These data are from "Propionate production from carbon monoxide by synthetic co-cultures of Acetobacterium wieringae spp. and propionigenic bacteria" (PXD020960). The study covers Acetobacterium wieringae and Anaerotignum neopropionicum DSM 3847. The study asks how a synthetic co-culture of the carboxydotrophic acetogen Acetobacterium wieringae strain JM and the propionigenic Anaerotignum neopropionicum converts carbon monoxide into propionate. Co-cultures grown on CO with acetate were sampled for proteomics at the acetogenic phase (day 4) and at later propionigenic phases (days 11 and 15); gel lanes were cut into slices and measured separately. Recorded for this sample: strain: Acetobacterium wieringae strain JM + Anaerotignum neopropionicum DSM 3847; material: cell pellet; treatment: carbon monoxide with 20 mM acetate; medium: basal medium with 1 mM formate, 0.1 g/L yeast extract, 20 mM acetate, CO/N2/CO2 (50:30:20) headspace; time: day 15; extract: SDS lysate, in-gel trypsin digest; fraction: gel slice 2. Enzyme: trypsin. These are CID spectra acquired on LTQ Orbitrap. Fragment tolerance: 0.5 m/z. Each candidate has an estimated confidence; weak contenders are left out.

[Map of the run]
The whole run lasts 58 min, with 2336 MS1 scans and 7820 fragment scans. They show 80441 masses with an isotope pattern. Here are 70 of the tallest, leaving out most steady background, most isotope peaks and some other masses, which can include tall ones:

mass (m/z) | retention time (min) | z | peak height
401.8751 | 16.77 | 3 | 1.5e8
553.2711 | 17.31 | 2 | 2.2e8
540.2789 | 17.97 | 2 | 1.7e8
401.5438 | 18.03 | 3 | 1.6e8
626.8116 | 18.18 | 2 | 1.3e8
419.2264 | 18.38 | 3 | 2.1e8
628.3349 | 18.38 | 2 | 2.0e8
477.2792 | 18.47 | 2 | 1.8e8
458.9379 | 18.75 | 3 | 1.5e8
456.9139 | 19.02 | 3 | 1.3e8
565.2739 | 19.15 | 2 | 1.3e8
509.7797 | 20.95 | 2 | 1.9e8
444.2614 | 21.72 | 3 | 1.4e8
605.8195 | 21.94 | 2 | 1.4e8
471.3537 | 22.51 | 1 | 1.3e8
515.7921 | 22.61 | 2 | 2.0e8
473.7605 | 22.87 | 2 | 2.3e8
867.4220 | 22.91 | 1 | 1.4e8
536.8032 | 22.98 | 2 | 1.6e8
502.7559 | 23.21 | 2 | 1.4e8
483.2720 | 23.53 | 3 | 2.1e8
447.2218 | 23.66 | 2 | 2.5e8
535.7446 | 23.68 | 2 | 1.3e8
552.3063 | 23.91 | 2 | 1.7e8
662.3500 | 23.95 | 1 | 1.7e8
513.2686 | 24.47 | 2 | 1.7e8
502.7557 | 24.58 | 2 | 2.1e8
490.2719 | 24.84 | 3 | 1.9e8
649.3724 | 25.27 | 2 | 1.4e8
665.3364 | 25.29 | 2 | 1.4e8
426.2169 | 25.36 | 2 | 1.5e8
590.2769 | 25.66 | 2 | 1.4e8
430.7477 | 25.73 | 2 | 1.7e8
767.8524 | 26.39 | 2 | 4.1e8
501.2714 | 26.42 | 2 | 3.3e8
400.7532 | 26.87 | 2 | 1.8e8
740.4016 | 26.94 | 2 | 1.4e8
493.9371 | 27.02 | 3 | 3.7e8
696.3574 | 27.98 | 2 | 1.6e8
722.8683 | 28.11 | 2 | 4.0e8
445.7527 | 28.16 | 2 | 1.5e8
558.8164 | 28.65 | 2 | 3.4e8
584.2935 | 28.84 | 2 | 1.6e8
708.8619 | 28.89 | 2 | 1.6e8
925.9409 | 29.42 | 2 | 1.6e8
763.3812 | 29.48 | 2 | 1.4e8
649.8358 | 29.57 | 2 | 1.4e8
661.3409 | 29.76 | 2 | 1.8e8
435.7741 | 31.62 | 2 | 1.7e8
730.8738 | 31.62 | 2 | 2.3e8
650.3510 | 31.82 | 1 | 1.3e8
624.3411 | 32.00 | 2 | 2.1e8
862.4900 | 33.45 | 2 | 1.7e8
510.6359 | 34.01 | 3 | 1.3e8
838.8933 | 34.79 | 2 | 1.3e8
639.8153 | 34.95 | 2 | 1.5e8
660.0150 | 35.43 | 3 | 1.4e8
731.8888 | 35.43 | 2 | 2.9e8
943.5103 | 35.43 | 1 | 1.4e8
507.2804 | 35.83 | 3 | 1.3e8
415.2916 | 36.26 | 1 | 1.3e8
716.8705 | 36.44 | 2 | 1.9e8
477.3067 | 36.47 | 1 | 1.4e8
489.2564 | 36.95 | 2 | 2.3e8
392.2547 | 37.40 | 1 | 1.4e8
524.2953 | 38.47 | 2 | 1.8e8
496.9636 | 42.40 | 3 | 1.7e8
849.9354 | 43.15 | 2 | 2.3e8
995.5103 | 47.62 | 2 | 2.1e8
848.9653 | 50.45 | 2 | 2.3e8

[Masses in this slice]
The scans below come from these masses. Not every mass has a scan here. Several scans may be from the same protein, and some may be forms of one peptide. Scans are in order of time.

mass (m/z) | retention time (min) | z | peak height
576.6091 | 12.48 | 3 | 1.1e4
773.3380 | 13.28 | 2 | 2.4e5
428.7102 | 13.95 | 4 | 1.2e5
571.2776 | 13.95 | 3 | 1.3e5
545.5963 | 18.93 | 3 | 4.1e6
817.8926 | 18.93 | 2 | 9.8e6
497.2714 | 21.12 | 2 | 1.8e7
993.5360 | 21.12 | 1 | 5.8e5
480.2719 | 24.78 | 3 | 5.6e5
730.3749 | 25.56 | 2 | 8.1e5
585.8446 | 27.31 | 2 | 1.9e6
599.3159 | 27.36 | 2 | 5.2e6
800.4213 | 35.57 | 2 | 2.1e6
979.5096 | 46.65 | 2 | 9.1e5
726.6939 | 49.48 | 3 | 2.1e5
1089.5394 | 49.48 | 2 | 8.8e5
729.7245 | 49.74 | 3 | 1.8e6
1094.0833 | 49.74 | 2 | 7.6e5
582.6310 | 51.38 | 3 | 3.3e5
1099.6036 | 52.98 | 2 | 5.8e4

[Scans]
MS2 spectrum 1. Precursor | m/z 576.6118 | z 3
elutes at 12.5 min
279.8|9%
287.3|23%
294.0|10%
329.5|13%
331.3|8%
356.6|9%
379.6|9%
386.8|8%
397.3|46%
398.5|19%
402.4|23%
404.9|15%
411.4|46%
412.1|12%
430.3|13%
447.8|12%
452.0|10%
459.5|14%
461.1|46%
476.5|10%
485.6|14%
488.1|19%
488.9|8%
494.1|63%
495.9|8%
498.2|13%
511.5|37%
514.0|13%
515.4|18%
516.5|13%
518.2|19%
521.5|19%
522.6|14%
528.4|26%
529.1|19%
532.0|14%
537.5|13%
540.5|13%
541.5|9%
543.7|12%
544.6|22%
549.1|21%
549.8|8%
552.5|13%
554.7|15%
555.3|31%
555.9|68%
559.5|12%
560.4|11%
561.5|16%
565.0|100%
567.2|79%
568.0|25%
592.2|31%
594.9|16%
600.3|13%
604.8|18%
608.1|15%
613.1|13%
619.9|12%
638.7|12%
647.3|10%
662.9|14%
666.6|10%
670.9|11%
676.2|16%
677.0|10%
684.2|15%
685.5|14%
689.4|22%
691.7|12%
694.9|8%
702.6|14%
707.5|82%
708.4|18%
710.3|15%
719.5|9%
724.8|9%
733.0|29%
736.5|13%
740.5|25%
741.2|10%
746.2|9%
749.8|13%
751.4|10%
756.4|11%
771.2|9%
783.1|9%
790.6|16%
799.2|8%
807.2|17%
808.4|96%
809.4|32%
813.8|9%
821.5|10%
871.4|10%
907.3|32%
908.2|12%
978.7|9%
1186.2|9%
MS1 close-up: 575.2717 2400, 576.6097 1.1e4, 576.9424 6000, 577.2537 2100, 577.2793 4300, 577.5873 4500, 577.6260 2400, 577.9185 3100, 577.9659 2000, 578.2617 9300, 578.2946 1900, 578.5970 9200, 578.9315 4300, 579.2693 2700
First choice: M[Oxidation]THGQIHVTDASTASR
Confidence: secure, 98%
Source protein: glycerol kinase (glpK_3, A0A136WEL7, Anaerotignum neopropionicum)
Assignments: {"521.5": "y5", "592.2": "y6", "707.5": "y7", "808.4": "y8", "404.9": "y8^2+", "907.3": "y9", "740.5": "y14^2+", "494.1": "y14^3+", "684.2": "b6", "821.5": "b7", "411.4": "b7^2+", "461.1": "b8^2+", "511.5": "b9^2+", "708.4": "y7 13C", "809.4": "y8 13C", "908.2": "y9 13C"}

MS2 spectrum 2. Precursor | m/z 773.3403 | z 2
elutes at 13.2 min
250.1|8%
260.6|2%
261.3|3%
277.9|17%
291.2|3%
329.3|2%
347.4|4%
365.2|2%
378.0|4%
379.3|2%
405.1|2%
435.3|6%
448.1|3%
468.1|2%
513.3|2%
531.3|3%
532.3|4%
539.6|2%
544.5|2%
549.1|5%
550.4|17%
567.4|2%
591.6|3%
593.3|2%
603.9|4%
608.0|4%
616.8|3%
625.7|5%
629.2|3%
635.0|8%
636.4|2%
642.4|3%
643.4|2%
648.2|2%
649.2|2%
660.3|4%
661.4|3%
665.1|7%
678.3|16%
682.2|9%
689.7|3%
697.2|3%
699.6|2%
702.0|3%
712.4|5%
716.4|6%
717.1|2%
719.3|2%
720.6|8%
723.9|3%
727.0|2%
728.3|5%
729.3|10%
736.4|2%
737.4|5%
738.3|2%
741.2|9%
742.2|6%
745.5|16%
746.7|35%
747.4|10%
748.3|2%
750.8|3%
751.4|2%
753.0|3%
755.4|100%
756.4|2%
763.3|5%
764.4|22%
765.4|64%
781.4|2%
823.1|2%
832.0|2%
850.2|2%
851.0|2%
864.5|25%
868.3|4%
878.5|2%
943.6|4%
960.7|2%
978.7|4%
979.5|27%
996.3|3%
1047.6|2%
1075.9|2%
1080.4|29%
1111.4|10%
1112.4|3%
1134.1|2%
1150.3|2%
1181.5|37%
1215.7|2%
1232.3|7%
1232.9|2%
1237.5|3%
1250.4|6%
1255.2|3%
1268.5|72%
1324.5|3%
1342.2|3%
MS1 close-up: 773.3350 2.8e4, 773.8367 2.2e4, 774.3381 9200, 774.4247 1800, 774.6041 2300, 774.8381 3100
First choice: NYSTTDVSQDGSSGK
Confidence: secure, 99%
Source protein: Ig domain-containing protein (FXB42_06645, A0A5D0WQN7, Acetobacterium wieringae)
Assignments: {"291.2": "y3", "435.3": "y5", "550.4": "y6", "678.3": "y7", "765.4": "y8", "864.5": "y9", "979.5": "y10", "1080.4": "y11", "1181.5": "y12", "1268.5": "y13", "635.0": "y13^2+", "277.9": "b2", "365.2": "b3", "567.4": "b5", "682.2": "b6", "781.4": "b7", "868.3": "b8", "1111.4": "b10", "660.3": "y7-H2O", "747.4": "y8-H2O", "448.1": "b4-H2O", "549.1": "b5-H2O", "665.1": "b6-NH3", "763.3": "b7-H2O", "1237.5": "b12-H2O", "1324.5": "b13-H2O", "250.1": "a2", "1112.4": "b10 13C"}

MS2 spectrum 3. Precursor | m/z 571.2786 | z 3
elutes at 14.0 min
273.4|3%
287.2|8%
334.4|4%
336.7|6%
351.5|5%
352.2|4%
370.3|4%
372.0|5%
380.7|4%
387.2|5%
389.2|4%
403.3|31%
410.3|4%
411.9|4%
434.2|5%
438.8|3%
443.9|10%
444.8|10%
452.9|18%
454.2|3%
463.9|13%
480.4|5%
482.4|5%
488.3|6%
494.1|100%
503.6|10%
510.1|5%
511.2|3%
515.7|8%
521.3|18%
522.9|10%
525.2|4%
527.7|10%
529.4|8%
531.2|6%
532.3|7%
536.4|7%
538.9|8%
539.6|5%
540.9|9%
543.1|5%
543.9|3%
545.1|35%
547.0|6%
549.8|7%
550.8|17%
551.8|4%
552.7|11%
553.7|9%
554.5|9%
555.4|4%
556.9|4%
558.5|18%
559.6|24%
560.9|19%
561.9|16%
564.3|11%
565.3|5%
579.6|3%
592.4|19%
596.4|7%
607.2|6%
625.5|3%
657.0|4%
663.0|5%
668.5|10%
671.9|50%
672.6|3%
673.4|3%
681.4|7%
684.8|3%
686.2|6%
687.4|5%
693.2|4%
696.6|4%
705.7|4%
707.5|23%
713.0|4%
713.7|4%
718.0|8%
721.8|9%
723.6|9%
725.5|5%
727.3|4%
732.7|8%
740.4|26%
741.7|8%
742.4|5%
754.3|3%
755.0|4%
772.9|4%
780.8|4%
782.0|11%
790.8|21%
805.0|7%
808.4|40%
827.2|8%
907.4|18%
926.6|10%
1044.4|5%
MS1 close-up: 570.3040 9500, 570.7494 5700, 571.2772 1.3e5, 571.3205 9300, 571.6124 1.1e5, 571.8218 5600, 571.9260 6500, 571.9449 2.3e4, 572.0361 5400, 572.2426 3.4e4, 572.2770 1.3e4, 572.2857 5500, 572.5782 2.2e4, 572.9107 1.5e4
Compared with scan 1, this peptide measures about 16.00 Da lighter. Recurring here: scan 1's y5, y6, y7, y8, y9, y14^2+ and y14^3+. Shifted by that mass, divided by the ion's charge: that scan's b6 to 668.5, b7^2+ to 403.3, b8^2+ to 452.9, b9^2+ to 503.6.
First choice: MTHGQIHVTDASTASR
Confidence: secure, 99%
Source protein: glycerol kinase (glpK_3, A0A136WEL7, Anaerotignum neopropionicum)
Assignments: {"521.3": "y5", "592.4": "y6", "707.5": "y7", "808.4": "y8", "907.4": "y9", "522.9": "y10^2+", "671.9": "y13^2+", "740.4": "y14^2+", "494.1": "y14^3+", "370.3": "b3", "668.5": "b6", "403.3": "b7^2+", "452.9": "b8^2+", "503.6": "b9^2+", "560.9": "b10^2+", "443.9": "b8-H2O^2+"}

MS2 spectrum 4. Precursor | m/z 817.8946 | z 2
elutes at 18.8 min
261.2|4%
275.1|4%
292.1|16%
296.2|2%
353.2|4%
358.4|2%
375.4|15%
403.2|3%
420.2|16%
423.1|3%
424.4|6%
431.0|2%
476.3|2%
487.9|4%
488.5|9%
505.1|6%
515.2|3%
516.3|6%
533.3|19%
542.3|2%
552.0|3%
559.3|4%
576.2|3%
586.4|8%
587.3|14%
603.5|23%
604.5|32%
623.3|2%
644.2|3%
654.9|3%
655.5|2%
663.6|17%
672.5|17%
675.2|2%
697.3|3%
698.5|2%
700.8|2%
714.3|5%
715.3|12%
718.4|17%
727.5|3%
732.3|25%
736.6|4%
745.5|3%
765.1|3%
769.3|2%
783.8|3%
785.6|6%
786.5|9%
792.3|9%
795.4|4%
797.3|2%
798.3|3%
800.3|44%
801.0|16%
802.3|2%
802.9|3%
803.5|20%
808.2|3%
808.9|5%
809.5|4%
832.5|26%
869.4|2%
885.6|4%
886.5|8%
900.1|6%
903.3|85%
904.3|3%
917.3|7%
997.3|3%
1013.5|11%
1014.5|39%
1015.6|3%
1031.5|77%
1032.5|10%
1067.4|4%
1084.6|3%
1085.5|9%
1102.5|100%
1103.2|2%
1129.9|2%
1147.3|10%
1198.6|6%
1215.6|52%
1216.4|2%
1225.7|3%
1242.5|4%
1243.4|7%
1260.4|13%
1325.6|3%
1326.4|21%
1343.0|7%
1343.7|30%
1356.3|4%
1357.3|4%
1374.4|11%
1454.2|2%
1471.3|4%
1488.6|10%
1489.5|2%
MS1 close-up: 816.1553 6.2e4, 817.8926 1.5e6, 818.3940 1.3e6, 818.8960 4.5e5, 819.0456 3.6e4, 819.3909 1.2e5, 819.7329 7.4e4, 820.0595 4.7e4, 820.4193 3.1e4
First choice: YQQLAQANDDLNNK
Confidence: secure, 99%
Source protein: Glucose-6-phosphate isomerase (pgi, A0A5D0WNW3, Acetobacterium wieringae)
Assignments: {"261.2": "y2", "375.4": "y3", "488.5": "y4", "603.5": "y5", "718.4": "y6", "832.5": "y7", "903.3": "y8", "1031.5": "y9", "1102.5": "y10", "1215.6": "y11", "1343.7": "y12", "672.5": "y12^2+", "292.1": "b2", "420.2": "b3", "533.3": "b4", "604.5": "b5", "732.3": "b6", "803.5": "b7", "1147.3": "b10", "1260.4": "b11", "1374.4": "b12", "1488.6": "b13", "1013.5": "y9-H2O", "1084.6": "y10-H2O", "1085.5": "y10-NH3", "1198.6": "y11-NH3", "1325.6": "y12-H2O", "663.6": "y12-H2O^2+", "275.1": "b2-NH3", "403.2": "b3-NH3", "515.2": "b4-H2O", "587.3": "b5-NH3", "714.3": "b6-H2O", "715.3": "b6-NH3", "786.5": "b7-NH3", "1242.5": "b11-H2O", "586.4": "b5-H2O or y5-NH3", "1014.5": "b9-H2O or y9-NH3", "904.3": "y8 13C", "1216.4": "y11 13C", "1489.5": "b13 13C"}

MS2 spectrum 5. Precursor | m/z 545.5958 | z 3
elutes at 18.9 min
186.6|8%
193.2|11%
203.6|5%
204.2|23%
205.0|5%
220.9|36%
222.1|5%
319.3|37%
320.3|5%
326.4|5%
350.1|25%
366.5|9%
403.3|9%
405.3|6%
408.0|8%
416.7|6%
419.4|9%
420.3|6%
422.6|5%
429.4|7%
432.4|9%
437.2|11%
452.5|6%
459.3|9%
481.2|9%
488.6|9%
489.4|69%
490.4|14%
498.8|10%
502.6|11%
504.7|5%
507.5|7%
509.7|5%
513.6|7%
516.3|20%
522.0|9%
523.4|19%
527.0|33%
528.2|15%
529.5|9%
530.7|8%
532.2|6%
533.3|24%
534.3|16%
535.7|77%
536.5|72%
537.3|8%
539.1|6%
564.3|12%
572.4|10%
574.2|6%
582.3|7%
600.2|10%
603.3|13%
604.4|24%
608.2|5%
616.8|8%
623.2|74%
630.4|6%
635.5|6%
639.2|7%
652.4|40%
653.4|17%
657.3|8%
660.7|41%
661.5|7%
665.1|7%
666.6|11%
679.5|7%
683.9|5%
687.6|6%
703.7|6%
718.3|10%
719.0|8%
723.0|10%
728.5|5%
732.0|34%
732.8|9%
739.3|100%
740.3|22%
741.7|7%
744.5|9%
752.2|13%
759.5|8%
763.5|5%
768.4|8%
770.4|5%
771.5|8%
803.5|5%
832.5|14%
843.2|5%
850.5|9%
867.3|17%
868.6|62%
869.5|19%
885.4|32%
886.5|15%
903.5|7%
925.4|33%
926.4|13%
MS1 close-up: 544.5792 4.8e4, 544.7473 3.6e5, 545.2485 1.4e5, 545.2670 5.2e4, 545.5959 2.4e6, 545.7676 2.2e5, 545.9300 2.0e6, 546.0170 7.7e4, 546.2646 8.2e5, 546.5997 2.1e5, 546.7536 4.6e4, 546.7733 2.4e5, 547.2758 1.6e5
The same neutral mass as scan 4, at another charge and at about the same time. The peaks in common include scan 4's b4, b5, b7, y5, y6, y7 and y8.
First choice: YQQLAQANDDLNNK
Confidence: probable, 90%
Source protein: Glucose-6-phosphate isomerase (pgi, A0A5D0WNW3, Acetobacterium wieringae)
Assignments: {"603.3": "y5", "718.3": "y6", "832.5": "y7", "903.5": "y8", "452.5": "y8^2+", "533.3": "b4", "604.4": "b5", "803.5": "b7", "459.3": "b8^2+", "516.3": "y9^2+ or b4-NH3"}

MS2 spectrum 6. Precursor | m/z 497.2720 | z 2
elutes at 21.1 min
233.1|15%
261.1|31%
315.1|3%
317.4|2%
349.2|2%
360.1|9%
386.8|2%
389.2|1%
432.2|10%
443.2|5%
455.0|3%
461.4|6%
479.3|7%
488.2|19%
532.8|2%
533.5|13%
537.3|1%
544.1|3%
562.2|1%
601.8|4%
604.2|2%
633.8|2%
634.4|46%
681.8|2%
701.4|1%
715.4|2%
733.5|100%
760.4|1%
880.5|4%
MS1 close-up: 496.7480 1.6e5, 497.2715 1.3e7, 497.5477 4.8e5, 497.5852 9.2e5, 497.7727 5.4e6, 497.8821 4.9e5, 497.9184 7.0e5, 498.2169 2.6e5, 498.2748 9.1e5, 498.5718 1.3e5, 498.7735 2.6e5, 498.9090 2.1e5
First choice: IFVTTDAAR
Confidence: secure, 99%
Source protein: Glucose-6-phosphate isomerase (pgi, A0A5D0WNW3, Acetobacterium wieringae)
Assignments: {"317.4": "y3", "432.2": "y4", "533.5": "y5", "634.4": "y6", "733.5": "y7", "880.5": "y8", "261.1": "b2", "360.1": "b3", "461.4": "b4", "715.4": "y7-H2O", "443.2": "b4-H2O", "233.1": "a2", "488.2": "precursor-H2O^2+"}

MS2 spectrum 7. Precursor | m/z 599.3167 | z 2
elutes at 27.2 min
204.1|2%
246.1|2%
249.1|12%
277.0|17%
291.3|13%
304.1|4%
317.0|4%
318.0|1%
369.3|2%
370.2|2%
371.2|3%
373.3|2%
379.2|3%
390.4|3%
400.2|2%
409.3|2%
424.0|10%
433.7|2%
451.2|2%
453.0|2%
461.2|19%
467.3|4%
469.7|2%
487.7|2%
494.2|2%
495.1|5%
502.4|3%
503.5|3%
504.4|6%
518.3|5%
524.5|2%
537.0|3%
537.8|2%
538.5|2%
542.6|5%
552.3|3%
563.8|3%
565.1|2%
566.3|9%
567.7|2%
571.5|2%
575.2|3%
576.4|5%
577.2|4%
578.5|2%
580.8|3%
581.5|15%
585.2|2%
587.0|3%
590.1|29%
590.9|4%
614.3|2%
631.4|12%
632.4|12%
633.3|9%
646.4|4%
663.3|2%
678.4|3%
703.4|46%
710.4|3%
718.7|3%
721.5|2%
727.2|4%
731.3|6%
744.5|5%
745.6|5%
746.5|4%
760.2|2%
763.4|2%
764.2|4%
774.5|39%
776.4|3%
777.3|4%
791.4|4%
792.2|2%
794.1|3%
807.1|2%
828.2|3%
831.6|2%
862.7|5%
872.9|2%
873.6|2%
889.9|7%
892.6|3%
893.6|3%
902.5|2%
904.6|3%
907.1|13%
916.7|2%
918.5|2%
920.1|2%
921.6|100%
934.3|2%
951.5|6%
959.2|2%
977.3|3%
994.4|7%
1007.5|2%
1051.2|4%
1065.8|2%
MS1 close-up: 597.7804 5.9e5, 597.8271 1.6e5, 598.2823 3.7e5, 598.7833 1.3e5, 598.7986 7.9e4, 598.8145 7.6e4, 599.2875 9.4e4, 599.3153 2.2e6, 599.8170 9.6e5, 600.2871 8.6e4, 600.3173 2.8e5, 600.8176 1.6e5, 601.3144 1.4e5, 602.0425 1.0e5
First choice: IYFAGQNISGK
Confidence: secure, 99%
Source protein: Glucose-6-phosphate isomerase (pgi, A0A5D0WNW3, Acetobacterium wieringae)
Assignments: {"291.3": "y3", "518.3": "y5", "646.4": "y6", "703.4": "y7", "774.5": "y8", "921.6": "y9", "461.2": "y9^2+", "277.0": "b2", "424.0": "b3", "495.1": "b4", "552.3": "b5", "994.4": "b9", "776.4": "b7-H2O", "777.3": "b7-NH3", "249.1": "a2", "467.3": "a4", "590.1": "precursor-H2O^2+"}

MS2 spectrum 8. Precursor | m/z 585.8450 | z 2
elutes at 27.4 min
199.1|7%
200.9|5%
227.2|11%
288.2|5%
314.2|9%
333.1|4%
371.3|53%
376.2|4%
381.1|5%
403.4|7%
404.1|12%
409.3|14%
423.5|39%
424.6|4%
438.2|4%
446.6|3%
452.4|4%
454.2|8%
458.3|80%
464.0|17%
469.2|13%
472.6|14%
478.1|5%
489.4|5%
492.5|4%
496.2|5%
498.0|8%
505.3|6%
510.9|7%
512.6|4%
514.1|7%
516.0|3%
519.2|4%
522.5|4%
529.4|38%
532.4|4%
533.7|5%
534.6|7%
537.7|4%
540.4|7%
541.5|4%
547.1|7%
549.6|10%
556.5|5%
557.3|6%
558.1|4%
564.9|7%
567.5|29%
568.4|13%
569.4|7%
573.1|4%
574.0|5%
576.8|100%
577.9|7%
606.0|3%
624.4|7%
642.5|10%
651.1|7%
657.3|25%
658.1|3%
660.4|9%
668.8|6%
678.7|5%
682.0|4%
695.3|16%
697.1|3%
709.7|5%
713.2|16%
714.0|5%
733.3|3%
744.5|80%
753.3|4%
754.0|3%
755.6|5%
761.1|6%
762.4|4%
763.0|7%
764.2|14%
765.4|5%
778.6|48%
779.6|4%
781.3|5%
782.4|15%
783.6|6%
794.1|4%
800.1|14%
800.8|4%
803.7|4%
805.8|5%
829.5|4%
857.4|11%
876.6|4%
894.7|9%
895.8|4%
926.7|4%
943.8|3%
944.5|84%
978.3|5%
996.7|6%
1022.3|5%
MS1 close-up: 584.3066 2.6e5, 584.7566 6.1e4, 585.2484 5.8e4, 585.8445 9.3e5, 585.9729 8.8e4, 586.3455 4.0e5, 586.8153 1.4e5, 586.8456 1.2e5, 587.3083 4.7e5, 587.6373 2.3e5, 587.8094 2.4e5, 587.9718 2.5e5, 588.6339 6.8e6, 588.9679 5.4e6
First choice: LLSISQASPVR
Confidence: secure, 99%
Source protein: 23S rRNA (Uracil(1939)-C(5))-methyltransferase RlmD (rlmD, A0ABY6HAZ9, Acetobacterium wieringae)
Assignments: {"371.3": "y3", "458.3": "y4", "529.4": "y5", "657.3": "y6", "744.5": "y7", "857.4": "y8", "944.5": "y9", "227.2": "b2", "314.2": "b3", "642.5": "b6", "713.2": "b7", "996.7": "b10", "409.3": "b4-H2O", "624.4": "b6-H2O", "782.4": "b8-H2O", "199.1": "a2", "576.8": "precursor-H2O^2+"}

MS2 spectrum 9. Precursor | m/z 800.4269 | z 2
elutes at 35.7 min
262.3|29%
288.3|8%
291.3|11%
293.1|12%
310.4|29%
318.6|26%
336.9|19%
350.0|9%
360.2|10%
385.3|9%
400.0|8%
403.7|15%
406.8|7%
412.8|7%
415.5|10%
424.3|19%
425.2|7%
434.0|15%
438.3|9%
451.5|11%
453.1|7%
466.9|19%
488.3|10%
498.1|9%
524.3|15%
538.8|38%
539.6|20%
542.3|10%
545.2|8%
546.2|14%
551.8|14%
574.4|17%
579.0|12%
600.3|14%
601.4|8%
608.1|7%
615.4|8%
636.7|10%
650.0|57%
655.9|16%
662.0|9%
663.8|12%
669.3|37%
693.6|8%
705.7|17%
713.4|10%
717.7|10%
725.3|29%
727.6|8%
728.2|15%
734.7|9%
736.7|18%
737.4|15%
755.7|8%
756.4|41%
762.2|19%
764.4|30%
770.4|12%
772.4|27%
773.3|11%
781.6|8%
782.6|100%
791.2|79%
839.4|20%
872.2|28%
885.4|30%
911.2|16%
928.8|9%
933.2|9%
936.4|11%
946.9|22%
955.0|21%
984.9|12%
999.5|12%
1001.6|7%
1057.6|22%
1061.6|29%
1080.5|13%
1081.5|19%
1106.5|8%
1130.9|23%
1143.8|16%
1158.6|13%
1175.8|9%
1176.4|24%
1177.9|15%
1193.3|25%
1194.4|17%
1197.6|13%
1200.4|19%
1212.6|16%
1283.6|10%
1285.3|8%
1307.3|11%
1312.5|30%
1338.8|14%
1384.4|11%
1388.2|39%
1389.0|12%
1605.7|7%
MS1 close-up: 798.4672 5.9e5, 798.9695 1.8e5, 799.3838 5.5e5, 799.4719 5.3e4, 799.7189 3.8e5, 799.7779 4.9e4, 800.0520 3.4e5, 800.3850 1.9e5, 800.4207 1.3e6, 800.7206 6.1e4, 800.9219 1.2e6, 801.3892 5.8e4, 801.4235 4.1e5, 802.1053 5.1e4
First choice: NTLAGELNGEVVDIR
Confidence: probable, 90%
Source protein: Threonine--tRNA ligase (thrZ, A0A1F2PGB1, Acetobacterium wieringae)
Assignments: {"288.3": "y2", "451.5": "y8^2+", "400.0": "b4", "999.5": "b10", "1197.6": "b12", "1312.5": "b13", "713.4": "y6-NH3", "770.4": "y7-NH3", "1080.5": "b11-H2O", "1081.5": "b11-NH3", "791.2": "precursor-H2O^2+"}

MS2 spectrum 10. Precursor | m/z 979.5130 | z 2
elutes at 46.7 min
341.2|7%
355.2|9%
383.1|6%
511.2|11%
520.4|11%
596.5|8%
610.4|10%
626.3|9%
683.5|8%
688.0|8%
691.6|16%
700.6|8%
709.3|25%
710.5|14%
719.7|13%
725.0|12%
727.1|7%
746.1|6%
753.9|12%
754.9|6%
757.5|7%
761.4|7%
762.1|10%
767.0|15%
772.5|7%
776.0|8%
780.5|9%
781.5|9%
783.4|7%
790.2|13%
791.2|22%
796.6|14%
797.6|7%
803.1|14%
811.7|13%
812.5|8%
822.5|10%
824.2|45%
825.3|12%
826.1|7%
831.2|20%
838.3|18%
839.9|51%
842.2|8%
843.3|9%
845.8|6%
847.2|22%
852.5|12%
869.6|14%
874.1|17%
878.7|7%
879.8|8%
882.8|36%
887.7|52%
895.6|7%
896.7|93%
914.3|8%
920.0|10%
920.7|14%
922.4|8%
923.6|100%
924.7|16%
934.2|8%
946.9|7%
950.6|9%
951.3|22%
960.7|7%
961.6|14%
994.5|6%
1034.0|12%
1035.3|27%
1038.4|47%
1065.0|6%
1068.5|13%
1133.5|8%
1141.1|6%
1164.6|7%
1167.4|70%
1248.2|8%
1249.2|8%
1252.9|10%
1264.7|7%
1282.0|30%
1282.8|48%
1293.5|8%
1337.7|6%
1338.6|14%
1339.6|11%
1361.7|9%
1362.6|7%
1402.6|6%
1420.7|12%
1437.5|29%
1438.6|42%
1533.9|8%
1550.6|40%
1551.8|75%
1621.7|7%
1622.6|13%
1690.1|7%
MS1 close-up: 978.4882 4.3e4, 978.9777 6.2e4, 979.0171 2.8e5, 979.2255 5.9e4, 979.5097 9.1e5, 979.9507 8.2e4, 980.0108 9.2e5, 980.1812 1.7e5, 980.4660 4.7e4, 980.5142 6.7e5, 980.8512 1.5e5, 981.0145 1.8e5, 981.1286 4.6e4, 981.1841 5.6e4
First choice: no reliable match

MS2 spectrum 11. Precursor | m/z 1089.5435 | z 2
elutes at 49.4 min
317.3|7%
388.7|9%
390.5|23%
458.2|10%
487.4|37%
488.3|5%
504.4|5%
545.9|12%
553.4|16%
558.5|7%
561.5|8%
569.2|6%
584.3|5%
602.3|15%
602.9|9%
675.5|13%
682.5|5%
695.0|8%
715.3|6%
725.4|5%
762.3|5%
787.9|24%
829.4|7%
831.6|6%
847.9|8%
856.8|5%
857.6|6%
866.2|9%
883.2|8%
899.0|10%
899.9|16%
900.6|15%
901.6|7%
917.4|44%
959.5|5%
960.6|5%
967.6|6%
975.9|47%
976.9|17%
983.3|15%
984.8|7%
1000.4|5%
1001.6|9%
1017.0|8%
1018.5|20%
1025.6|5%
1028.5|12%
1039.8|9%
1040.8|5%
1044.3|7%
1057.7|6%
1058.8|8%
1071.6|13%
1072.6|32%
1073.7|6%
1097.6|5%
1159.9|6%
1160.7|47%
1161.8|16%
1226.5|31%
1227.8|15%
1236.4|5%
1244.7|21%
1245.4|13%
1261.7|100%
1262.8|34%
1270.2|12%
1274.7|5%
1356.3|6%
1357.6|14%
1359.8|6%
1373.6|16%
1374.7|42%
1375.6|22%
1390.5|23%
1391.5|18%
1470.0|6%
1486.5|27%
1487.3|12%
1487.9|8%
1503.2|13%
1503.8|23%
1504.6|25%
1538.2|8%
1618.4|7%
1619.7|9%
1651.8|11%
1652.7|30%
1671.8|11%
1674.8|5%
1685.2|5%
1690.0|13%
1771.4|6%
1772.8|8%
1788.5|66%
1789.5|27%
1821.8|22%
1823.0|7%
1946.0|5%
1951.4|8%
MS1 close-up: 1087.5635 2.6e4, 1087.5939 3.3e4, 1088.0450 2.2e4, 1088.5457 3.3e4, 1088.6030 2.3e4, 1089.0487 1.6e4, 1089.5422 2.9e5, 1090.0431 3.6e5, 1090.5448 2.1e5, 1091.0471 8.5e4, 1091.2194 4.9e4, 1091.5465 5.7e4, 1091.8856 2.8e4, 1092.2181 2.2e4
First choice: NLEGLNYLTGWEIDAVNEK
Confidence: secure, 99%
Source protein: Glucose-6-phosphate isomerase (pgi, A0A5D0WNW3, Acetobacterium wieringae)
Assignments: {"675.5": "y6", "1160.7": "y10", "1261.7": "y11", "1374.7": "y12", "1651.8": "y14", "1821.8": "y16", "975.9": "y17^2+", "1018.5": "b9", "1390.5": "b12", "1503.8": "b13", "1690.0": "b15", "1357.6": "y12-NH3", "1000.4": "b9-H2O", "1001.6": "b9-NH3", "1373.6": "b12-NH3", "1671.8": "b15-H2O", "917.4": "y8 or b8", "1244.7": "b11-NH3 or y11-NH3", "1161.8": "y10 13C", "1262.8": "y11 13C", "1375.6": "y12 13C", "1391.5": "b12 13C", "1823.0": "y16 13C"}

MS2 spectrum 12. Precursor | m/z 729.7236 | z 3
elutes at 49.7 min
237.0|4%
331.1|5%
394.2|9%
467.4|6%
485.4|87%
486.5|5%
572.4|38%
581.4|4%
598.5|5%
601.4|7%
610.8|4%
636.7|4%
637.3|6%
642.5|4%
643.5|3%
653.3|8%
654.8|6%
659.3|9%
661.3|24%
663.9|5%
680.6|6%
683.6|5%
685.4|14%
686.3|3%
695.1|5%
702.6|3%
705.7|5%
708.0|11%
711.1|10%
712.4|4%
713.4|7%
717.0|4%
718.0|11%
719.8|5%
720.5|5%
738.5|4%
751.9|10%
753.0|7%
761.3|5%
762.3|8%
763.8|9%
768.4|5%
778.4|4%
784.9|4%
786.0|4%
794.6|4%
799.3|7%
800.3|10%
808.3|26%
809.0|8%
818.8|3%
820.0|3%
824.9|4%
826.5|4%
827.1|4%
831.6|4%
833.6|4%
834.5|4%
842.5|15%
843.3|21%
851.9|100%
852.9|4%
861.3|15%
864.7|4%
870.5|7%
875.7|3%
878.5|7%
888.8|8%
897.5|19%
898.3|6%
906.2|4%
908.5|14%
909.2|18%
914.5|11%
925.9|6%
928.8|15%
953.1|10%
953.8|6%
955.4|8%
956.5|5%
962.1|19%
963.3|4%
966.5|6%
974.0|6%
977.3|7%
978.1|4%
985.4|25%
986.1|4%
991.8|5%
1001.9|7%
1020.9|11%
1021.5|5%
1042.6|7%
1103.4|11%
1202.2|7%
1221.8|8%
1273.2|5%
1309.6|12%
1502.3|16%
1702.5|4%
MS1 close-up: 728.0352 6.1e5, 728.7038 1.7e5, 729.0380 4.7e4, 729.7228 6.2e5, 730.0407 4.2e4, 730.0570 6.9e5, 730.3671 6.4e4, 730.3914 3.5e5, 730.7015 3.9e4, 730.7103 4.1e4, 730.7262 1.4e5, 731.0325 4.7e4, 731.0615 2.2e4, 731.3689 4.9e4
First choice: TYEPGITVLEVANDISPGLAK
Confidence: secure, 99%
Source protein: Threonine--tRNA ligase (thrZ, A0A1F2PGB1, Acetobacterium wieringae)
Assignments: {"331.1": "y3", "485.4": "y5", "572.4": "y6", "685.4": "y7", "800.3": "y8", "914.5": "y9", "663.9": "y13^2+", "713.4": "y14^2+", "763.8": "y15^2+", "897.5": "y18^2+", "962.1": "y19^2+", "394.2": "b3", "661.3": "b6", "762.3": "b7", "861.3": "b8", "1103.4": "b10", "637.3": "b12^2+", "751.9": "b14^2+", "808.3": "b15^2+", "851.9": "b16^2+", "928.8": "b18^2+", "1020.9": "b20^2+", "1309.6": "y13-NH3", "953.1": "y19-H2O^2+", "237.0": "a2", "843.3": "b8-H2O or b16-H2O^2+", "985.4": "y10 or b19^2+", "486.5": "y5 13C", "686.3": "y7 13C"}

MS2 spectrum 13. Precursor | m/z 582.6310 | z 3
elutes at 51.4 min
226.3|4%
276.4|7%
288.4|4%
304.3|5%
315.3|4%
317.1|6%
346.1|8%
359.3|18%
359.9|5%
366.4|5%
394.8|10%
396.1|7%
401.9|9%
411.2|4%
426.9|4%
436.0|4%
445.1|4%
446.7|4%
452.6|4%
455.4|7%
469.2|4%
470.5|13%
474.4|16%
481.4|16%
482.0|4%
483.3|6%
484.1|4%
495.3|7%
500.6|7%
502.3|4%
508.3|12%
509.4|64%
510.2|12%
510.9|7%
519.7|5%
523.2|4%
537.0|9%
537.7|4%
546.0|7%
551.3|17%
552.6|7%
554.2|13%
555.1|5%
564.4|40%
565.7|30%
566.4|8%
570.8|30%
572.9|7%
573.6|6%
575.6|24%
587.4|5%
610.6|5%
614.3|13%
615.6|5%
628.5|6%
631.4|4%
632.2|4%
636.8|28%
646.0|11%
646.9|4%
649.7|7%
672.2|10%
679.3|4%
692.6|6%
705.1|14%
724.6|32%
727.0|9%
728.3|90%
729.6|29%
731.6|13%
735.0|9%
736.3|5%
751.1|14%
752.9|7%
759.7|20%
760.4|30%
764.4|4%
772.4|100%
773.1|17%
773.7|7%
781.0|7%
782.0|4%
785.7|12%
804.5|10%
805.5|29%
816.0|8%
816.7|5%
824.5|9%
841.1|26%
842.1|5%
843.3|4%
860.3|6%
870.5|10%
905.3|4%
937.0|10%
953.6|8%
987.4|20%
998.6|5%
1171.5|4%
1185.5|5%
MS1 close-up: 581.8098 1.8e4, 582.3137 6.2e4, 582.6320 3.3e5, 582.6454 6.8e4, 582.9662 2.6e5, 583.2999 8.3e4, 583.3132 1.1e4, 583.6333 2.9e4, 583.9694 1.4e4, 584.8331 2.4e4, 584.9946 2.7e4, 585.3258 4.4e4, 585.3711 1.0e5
First choice: AIGSDEVWEIATDALR
Confidence: secure, 99%
Source protein: Threonine--tRNA ligase (thrZ, A0A1F2PGB1, Acetobacterium wieringae)
Assignments: {"359.3": "y3", "474.4": "y4", "575.6": "y5", "759.7": "y7", "587.4": "y10^2+", "672.2": "b7", "987.4": "b9", "1171.5": "b11", "636.8": "b12^2+", "772.4": "y14-H2O^2+"}

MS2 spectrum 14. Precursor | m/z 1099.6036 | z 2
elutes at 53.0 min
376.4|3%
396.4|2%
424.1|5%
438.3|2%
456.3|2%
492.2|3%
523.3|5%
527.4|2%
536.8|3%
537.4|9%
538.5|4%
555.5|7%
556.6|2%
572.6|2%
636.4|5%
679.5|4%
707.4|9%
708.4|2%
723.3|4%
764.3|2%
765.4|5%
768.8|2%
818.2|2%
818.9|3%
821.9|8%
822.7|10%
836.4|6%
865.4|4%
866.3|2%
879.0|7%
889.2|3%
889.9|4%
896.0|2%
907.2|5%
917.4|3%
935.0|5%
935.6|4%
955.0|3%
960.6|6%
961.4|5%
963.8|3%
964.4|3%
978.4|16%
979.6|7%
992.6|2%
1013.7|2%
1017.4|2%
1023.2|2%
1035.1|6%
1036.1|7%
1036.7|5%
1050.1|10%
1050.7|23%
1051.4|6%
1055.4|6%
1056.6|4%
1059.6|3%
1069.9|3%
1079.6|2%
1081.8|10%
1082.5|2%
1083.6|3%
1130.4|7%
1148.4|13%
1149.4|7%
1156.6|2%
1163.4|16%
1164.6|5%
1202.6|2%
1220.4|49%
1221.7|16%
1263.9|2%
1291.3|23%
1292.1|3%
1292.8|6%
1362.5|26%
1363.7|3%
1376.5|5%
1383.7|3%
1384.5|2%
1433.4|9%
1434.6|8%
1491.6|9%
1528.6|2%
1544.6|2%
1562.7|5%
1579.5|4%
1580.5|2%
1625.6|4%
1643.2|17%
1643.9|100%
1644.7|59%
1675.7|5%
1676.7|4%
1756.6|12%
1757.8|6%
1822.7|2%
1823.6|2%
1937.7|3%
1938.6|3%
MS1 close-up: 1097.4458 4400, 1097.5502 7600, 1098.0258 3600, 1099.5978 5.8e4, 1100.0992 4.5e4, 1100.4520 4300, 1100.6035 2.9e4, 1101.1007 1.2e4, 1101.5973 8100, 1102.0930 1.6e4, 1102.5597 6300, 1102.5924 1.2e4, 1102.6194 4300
First choice: TAVGLLPIAAAGIDIDALM[Oxidation]DGGK
Confidence: probable, 90%
Source protein: Glucose-6-phosphate isomerase (pgi, A0A5D0WNW3, Acetobacterium wieringae)
Assignments: {"707.4": "y7", "1050.1": "y10", "1163.4": "y11", "1220.4": "y12", "1291.3": "y13", "1362.5": "y14", "1433.4": "y15", "1643.9": "y17", "822.7": "y17^2+", "1756.6": "y18", "765.4": "b8", "836.4": "b9", "907.2": "b10", "978.4": "b11", "1148.4": "b13", "1376.5": "b15", "1491.6": "b16", "1562.7": "b17", "1675.7": "b18", "1822.7": "b19", "1937.7": "b20", "1528.6": "y16-H2O", "1625.6": "y17-H2O", "424.1": "b5-H2O", "818.2": "b9-H2O", "1017.4": "b12-H2O", "1130.4": "b13-H2O", "1544.6": "b17-H2O", "708.4": "y7 13C", "1149.4": "b13 13C", "1164.6": "y11 13C", "1363.7": "y14 13C", "1434.6": "y15 13C", "1644.7": "y17 13C", "1676.7": "b18 13C", "1757.8": "y18 13C", "1823.6": "b19 13C", "1938.6": "b20 13C"}

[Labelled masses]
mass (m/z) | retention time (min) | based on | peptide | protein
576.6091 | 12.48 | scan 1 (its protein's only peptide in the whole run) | M[Oxidation]THGQIHVTDASTASR | glycerol kinase (A0A136WEL7) (rests on one peptide)
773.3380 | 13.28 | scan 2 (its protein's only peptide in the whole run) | NYSTTDVSQDGSSGK | Ig domain-containing protein (A0A5D0WQN7) (rests on one peptide)
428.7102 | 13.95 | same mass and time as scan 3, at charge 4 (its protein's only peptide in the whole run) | MTHGQIHVTDASTASR | glycerol kinase (A0A136WEL7) (rests on one peptide)
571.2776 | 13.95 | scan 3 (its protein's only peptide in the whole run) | MTHGQIHVTDASTASR | glycerol kinase (A0A136WEL7) (rests on one peptide)
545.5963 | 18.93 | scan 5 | YQQLAQANDDLNNK | pgi
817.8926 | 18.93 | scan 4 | YQQLAQANDDLNNK | pgi
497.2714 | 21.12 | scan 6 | IFVTTDAAR | pgi
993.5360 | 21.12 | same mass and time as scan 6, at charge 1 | IFVTTDAAR | pgi
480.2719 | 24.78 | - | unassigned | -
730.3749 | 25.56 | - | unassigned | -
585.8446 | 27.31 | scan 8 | LLSISQASPVR | rlmD
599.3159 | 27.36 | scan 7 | IYFAGQNISGK | pgi
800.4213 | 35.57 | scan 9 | NTLAGELNGEVVDIR | thrZ
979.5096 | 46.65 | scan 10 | unassigned | -
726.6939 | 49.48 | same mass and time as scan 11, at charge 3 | NLEGLNYLTGWEIDAVNEK | pgi
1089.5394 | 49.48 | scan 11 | NLEGLNYLTGWEIDAVNEK | pgi
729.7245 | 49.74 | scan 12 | TYEPGITVLEVANDISPGLAK | thrZ
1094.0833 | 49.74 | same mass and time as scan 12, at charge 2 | TYEPGITVLEVANDISPGLAK | thrZ
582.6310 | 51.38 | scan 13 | AIGSDEVWEIATDALR | thrZ
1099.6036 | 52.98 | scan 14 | TAVGLLPIAAAGIDIDALM[Oxidation]DGGK | pgi

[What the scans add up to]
- Scans 4, 5, 6, 7, 11 and 14: 5 peptides of Glucose-6-phosphate isomerase (pgi, A0A5D0WNW3, Acetobacterium wieringae). These scans cover residues 21-34, 110-120, 172-180, 209-231 and 343-361 of its 445 residues.
- Scans 9, 12 and 13: 3 peptides of Threonine--tRNA ligase (thrZ, A0A1F2PGB1, Acetobacterium wieringae). These scans cover residues 13-48 and 425-440 of its 638 residues.